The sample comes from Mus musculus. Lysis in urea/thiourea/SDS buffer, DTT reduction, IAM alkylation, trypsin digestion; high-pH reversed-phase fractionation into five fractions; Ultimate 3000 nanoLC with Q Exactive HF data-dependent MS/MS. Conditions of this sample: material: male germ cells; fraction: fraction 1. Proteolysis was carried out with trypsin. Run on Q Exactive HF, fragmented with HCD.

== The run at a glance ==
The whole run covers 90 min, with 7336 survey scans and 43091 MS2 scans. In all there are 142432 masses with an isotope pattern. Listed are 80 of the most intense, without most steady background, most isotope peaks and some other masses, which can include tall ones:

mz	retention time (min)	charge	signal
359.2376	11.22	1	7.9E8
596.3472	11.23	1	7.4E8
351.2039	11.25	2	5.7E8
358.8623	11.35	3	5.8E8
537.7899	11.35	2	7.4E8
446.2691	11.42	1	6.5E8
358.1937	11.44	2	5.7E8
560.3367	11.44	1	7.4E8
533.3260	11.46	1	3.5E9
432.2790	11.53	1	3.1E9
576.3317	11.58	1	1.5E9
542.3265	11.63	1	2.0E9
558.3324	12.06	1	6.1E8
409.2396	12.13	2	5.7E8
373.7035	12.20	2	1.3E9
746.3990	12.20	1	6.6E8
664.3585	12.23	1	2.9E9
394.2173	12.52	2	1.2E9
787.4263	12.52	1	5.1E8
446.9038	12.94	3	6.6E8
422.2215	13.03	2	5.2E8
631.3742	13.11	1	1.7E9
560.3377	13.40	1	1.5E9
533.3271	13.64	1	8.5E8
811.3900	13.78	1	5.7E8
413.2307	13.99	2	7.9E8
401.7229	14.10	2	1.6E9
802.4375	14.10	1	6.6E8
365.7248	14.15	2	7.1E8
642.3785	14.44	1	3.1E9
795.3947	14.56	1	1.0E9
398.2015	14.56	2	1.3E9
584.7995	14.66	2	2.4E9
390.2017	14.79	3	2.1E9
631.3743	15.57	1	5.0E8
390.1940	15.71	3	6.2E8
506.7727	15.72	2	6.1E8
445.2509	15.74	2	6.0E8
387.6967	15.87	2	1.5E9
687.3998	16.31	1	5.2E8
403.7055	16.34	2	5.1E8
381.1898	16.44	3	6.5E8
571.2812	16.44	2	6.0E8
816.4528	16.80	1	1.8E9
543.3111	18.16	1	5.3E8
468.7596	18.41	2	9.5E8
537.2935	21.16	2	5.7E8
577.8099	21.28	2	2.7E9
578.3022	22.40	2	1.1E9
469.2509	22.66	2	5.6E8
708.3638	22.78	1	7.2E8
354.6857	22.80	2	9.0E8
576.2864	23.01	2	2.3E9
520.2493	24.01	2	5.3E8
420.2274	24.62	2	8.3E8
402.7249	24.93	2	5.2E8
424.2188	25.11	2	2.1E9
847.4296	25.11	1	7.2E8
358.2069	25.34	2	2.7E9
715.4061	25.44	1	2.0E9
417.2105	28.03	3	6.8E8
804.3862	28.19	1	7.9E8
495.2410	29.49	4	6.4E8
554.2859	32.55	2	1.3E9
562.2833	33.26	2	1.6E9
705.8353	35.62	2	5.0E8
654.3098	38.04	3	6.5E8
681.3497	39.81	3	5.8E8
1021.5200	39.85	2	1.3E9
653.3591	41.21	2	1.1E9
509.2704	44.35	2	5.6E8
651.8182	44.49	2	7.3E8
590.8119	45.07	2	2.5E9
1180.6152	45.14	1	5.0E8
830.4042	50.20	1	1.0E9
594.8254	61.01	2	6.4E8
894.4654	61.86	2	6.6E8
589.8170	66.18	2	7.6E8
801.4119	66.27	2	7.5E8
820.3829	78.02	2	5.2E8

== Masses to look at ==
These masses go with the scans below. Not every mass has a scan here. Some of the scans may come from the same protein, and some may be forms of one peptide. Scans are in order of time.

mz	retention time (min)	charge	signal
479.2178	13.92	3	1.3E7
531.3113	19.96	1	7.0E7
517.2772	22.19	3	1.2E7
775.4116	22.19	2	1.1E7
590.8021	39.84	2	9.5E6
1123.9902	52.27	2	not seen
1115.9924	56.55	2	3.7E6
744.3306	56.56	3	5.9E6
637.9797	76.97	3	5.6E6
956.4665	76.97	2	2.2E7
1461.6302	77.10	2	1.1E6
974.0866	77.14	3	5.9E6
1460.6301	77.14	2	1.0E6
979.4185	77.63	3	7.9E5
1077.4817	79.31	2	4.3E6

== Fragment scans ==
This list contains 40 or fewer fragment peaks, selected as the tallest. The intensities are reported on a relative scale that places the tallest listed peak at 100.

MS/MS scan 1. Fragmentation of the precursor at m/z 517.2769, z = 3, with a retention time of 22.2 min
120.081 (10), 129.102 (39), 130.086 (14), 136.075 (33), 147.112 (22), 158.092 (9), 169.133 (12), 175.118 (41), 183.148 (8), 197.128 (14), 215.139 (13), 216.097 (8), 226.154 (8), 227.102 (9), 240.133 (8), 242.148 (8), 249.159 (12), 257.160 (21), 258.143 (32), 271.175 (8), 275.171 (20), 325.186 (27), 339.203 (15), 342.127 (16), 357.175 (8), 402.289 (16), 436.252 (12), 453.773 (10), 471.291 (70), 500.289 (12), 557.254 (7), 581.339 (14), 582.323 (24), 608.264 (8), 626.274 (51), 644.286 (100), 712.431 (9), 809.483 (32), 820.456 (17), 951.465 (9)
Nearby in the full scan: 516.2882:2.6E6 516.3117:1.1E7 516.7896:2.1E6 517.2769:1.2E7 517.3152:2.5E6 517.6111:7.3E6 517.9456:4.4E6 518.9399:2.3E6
ID: KPEDSSPPLQPVQK (confidence 0.99)
Peak assignments: 644.286 is b6, 471.291 is y4, 626.274 is b6-H2O, 129.102 is y1-H2O, 809.483 is y7, 258.143 is y2-NH3, 325.186 is int(QPV), 582.323 is y5-NH3, 147.112 is y1, 257.160 is y2-H2O, 275.171 is y2, 342.127 is int(PED), 339.203 is int(PLQ), 130.086 is y1-NH3, 197.128 is int(PV), 436.252 is int(PPLQ), 169.133 is int(PV-CO), 453.773 is y8 2+, 951.465 is b9, 712.431 is y6, 227.102 is b4-NH3 2+, 242.148 is int(LQ), 226.154 is b2, 557.254 is b5

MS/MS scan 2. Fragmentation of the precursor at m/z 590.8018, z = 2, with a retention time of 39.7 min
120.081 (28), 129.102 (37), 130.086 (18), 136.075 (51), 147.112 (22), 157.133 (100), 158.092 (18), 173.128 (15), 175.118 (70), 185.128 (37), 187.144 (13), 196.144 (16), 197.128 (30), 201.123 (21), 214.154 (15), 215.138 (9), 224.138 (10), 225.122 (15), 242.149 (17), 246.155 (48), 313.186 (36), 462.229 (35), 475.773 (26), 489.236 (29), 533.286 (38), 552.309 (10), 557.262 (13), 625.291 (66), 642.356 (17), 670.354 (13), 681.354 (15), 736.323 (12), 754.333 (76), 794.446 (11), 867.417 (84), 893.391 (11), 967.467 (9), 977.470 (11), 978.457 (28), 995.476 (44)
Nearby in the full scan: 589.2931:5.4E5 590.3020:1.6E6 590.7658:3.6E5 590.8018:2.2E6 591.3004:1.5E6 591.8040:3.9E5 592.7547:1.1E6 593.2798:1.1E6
ID: DDRIETYIR (confidence 0.90)
Peak assignments: 175.118 is y1, 136.075 is imm Y, 533.286 is y8 2+, 475.773 is y7 2+, 158.092 is y1-NH3, 681.354 is y5, 794.446 is y6, 893.391 is b7, 552.309 is y4
Probable second peptide in the scan: AIQLEYSEAR, 2+, precursor 590.30. Ions: 185.128 is b2, 246.155 is y2, 313.186 is b3, 462.229 is y4, 625.291 is y5, 754.333 is y6, 867.417 is y7, 995.476 is y8

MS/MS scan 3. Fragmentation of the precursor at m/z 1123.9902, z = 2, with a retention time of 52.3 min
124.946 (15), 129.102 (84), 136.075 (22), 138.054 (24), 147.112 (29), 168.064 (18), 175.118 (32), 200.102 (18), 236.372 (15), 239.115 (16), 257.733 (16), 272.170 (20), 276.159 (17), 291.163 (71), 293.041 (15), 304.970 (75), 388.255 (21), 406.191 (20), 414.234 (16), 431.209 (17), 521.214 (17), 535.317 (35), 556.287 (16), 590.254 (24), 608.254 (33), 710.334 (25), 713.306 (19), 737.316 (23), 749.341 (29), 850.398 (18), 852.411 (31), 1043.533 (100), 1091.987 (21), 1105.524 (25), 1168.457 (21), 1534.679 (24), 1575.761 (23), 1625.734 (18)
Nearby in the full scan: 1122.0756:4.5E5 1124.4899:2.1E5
ID: AQQM[Oxidation]HTGPVLDVC[Carbamidomethyl]WSDDGSK (confidence 0.90)
Peak assignments: 129.102 is y1-H2O, 291.163 is y3, 608.254 is y6, 147.112 is y1, 1534.679 is y14, 1091.987 is parent-CH4SO 2+, 1168.457 is y10, 406.191 is y4, 713.306 is b6, 200.102 is b2, 521.214 is y5

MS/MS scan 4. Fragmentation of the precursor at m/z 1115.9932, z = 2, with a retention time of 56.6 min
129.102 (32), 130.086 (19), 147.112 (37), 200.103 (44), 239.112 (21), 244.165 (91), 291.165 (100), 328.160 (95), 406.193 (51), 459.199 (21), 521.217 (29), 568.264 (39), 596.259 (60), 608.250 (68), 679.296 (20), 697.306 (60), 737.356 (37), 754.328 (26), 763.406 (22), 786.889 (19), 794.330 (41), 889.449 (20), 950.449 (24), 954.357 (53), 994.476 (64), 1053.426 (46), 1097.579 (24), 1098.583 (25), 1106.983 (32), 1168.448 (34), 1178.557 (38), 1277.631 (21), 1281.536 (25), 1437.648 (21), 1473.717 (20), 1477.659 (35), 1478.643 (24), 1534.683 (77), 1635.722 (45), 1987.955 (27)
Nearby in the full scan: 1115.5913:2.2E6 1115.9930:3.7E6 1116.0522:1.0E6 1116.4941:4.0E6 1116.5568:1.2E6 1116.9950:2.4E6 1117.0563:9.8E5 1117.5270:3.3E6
Compared with scan 3, the neutral mass is about 15.99 Da lighter. Recurring here: scan 3's b2, y1, y3, y4, y5, y6, y10 and y14. Shifted by that mass: scan 3's b6 to 697.306.
ID: AQQMHTGPVLDVC[Carbamidomethyl]WSDDGSK (confidence 0.99)
Peak assignments: 291.165 is y3, 328.160 is b3, 1534.683 is y14, 608.250 is y6, 697.306 is b6, 596.259 is b5, 954.357 is y8, 406.193 is y4, 1053.426 is y9, 1635.722 is y15, 200.103 is b2, 794.330 is y7, 568.264 is a5, 1178.557 is b11, 147.112 is y1, 1477.659 is y13, 1168.448 is y10, 1106.983 is parent-H2O 2+, 129.102 is y1-H2O, 521.217 is y5, 754.328 is b7, 1281.536 is y11, 950.449 is b9, 1437.648 is b13, 239.112 is int(HT), 459.199 is b4, 1277.631 is b12, 679.296 is b6-H2O, 130.086 is y1-NH3

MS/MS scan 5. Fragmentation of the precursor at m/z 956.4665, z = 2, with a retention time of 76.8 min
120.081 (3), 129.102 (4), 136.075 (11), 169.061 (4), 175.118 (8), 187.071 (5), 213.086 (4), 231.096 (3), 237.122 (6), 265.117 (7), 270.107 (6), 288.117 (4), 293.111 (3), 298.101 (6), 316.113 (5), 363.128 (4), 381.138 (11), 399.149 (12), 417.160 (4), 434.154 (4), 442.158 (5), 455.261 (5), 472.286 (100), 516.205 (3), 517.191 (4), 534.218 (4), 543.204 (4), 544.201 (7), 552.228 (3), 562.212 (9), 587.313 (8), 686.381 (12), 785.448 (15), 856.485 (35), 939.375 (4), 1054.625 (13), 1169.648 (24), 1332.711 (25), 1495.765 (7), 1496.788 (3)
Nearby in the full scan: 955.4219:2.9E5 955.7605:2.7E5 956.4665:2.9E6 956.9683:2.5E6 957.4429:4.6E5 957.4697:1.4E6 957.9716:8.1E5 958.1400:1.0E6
ID: EGETYYDVVAVVDPVTR (confidence 0.99)
Peak assignments: 472.286 is y4, 856.485 is y8, 1332.711 is y12, 1169.648 is y11, 785.448 is y7, 1054.625 is y10, 399.149 is b4-H2O, 686.381 is y6, 136.075 is imm Y, 562.212 is b5-H2O, 587.313 is y5, 175.118 is y1, 1495.765 is y13, 265.117 is int(TY), 298.101 is b3-H2O, 237.122 is int(TY-CO), 316.113 is b3, 442.158 is int(YYD), 187.071 is b2, 455.261 is y4-NH3, 213.086 is int(DP), 417.160 is b4, 288.117 is a3, 939.375 is b8-H2O, 169.061 is b2-H2O, 543.204 is int(TYYD), 231.096 is int(ET)

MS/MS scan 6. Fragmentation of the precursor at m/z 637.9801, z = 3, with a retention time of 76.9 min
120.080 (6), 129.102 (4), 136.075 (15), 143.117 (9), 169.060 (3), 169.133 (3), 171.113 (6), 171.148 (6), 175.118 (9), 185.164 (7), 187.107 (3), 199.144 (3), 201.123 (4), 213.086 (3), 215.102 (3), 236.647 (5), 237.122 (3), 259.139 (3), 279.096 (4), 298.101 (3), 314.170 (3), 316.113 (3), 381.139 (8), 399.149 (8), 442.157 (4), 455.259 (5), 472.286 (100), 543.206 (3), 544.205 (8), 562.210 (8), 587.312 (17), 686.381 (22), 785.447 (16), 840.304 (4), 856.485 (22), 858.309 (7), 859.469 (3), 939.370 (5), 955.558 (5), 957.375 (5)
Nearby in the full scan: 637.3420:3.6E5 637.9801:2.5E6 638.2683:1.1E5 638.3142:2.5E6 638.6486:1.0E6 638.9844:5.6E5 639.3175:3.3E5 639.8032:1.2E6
Same neutral mass as scan 5, at another charge and at about the same time. Shared peaks include scan 5's b3, y1, y4, y5, y6, y7 and y8.
ID: EGETYYDVVAVVDPVTR (confidence 0.99)
Peak assignments: 472.286 is y4, 856.485 is y8, 686.381 is y6, 587.312 is y5, 785.447 is y7, 136.075 is imm Y, 143.117 is int(VA-CO), 175.118 is y1, 562.210 is b5-H2O, 399.149 is b4-H2O, 858.309 is b7, 171.113 is int(VA), 171.148 is int(VV-CO), 455.259 is y4-NH3, 236.647 is y4 2+, 957.375 is b8, 955.558 is y9, 939.370 is b8-H2O, 442.157 is int(YYD), 201.123 is int(VT), 279.096 is int(YD), 840.304 is b7-H2O, 316.113 is b3, 215.102 is int(DV), 298.101 is b3-H2O, 259.139 is y2-NH3, 169.060 is b2-H2O, 213.086 is int(DP), 314.170 is int(DVV), 543.206 is int(TYYD), 187.107 is int(DV-CO), 199.144 is int(VV)

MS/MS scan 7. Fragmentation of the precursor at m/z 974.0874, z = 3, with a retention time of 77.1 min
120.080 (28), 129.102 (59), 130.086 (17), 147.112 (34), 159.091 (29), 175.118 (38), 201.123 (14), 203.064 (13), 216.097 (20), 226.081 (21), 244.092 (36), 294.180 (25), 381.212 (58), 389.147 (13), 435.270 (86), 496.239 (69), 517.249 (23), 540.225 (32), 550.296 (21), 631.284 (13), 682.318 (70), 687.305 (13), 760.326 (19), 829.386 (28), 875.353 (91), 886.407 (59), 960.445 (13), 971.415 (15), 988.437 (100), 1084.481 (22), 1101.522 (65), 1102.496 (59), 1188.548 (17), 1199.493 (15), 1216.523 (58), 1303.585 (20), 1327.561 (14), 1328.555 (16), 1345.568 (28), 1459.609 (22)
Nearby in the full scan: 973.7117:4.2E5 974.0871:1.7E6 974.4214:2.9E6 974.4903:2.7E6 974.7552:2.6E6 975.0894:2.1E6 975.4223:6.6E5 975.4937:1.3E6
ID: KADMANEDLLSDGTNENESGFWDSFK (confidence 0.99)
Peak assignments: 988.437 is b9, 875.353 is b8, 682.318 is y5, 496.239 is y4, 1101.522 is b10, 129.102 is y1-H2O, 886.407 is y7, 1216.523 is y10, 381.212 is y3, 244.092 is int(NE), 147.112 is y1, 159.091 is imm W, 120.080 is imm F, 829.386 is y6, 1345.568 is y11, 294.180 is y2, 1459.609 is y12, 226.081 is int(NE-H2O), 1303.585 is b12, 216.097 is int(TN), 760.326 is b7, 130.086 is y1-NH3, 1188.548 is b11, 1328.555 is y11-H2O M+1, 1199.493 is y10-NH3, 971.415 is b9-NH3, 1327.561 is y11-H2O, 201.123 is int(LS), 631.284 is b6, 203.064 is int(SD), 960.445 is a9, 389.147 is int(WDS)

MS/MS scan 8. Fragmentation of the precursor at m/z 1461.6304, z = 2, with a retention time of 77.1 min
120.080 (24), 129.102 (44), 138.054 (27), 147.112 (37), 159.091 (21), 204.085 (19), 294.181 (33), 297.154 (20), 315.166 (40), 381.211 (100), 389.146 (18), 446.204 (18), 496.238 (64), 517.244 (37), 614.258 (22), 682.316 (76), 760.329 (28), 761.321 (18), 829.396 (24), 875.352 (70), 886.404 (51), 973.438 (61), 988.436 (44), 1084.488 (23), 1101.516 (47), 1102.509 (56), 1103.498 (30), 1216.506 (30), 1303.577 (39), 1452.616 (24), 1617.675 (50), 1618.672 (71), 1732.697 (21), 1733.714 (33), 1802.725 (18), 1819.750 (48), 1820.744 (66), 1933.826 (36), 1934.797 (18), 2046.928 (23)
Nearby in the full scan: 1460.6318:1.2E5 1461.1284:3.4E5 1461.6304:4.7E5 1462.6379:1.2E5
ID: KADMANEDLLSDGTNENESGFWDSFK via the M+2 peak (confidence 0.99)
Peak assignments: 381.211 is y3, 682.316 is y5, 1618.672 is y14 M+1, 875.352 is b8, 1820.744 is y16 M+1, 496.238 is y4, 973.438 is y8, 886.404 is y7, 1617.675 is y14, 1819.750 is y16, 1101.516 is b10, 129.102 is y1-H2O, 988.436 is b9, 315.166 is b3, 1303.577 is b12, 147.112 is y1, 517.244 is b5, 294.181 is y2, 1733.714 is y15 M+1, 1216.506 is y10, 760.329 is b7, 120.080 is imm F, 1084.488 is b10-NH3, 614.258 is b6-NH3, 159.091 is imm W, 1732.697 is y15, 297.154 is b3-H2O, 446.204 is b4, 1802.725 is y16-NH3, 389.146 is int(WDS)

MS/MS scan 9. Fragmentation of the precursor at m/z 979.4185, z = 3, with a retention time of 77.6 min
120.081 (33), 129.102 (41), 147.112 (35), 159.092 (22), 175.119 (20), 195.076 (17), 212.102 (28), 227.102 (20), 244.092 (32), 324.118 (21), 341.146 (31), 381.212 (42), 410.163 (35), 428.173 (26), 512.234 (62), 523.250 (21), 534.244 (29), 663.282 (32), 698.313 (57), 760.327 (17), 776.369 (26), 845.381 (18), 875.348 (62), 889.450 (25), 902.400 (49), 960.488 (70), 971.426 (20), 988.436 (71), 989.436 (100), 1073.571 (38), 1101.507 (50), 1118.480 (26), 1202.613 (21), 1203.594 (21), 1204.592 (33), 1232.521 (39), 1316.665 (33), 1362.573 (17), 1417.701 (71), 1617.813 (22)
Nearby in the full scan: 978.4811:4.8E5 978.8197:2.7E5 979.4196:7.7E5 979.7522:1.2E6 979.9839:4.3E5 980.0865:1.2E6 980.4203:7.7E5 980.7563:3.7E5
ID: not identified

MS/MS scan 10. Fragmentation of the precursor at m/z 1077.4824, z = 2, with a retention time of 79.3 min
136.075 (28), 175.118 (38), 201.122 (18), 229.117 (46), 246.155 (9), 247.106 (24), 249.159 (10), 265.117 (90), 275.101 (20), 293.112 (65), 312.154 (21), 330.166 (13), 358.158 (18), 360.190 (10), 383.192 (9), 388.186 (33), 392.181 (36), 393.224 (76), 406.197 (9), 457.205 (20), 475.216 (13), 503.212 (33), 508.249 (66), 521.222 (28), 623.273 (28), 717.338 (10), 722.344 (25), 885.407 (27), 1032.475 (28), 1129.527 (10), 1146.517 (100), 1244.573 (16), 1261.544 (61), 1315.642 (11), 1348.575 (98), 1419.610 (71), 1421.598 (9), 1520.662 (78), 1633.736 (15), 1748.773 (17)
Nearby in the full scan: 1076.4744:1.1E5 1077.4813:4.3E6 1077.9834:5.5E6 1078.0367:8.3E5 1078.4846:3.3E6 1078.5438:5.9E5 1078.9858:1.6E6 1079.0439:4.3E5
ID: EYLDLTASN[Deamidated]NFYVDDFAR (confidence 0.98)
Peak assignments: 1146.517 is y9, 1348.575 is y11, 265.117 is a2, 1520.662 is y13, 393.224 is y3, 1419.610 is y12, 508.249 is y4, 293.112 is b2, 1261.544 is y10, 229.117 is int(LD), 175.118 is y1, 392.181 is int(YLD), 388.186 is b3-H2O, 503.212 is b4-H2O, 521.222 is b4, 623.273 is y5, 1032.475 is y8, 136.075 is imm Y, 885.407 is y7, 722.344 is y6, 312.154 is int(DLT-H2O), 275.101 is b2-H2O, 201.122 is int(LD-CO), 1748.773 is y15, 1633.736 is y14, 330.166 is int(DLT), 717.338 is b6-H2O, 246.155 is y2, 406.197 is b3

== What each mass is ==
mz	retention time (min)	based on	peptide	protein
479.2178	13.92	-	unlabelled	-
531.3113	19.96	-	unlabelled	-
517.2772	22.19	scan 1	KPEDSSPPLQPVQK	Piwil2
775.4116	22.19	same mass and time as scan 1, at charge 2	KPEDSSPPLQPVQK	Piwil2
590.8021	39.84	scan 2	DDRIETYIR	Piwil2
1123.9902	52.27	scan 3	AQQM[Oxidation]HTGPVLDVC[Carbamidomethyl]WSDDGSK	Rae1
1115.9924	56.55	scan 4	AQQMHTGPVLDVC[Carbamidomethyl]WSDDGSK	Rae1
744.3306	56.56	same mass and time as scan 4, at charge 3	AQQMHTGPVLDVC[Carbamidomethyl]WSDDGSK	Rae1
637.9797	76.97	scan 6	EGETYYDVVAVVDPVTR	Uggt1
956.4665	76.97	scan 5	EGETYYDVVAVVDPVTR	Uggt1
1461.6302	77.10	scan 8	KADMANEDLLSDGTNENESGFWDSFK via the M+2 peak	Uggt1
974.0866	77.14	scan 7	KADMANEDLLSDGTNENESGFWDSFK	Uggt1
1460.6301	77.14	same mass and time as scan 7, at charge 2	KADMANEDLLSDGTNENESGFWDSFK	Uggt1
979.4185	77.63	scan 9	unlabelled	-
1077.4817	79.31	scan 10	EYLDLTASN[Deamidated]NFYVDDFAR	Uggt1

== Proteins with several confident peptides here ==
- Scans 1 and 2: 2 peptides of Piwi-like protein 2 (Piwil2, Q8CDG1). These scans cover residues 51-64 and 644-652 of its 971 residues.
- Scans 5, 6, 7, 8 and 10: 3 peptides of UDP-glucose:glycoprotein glucosyltransferase 1 (Uggt1, Q6P5E4). These scans cover residues 705-722, 982-998 and 1212-1237 of its 1551 residues.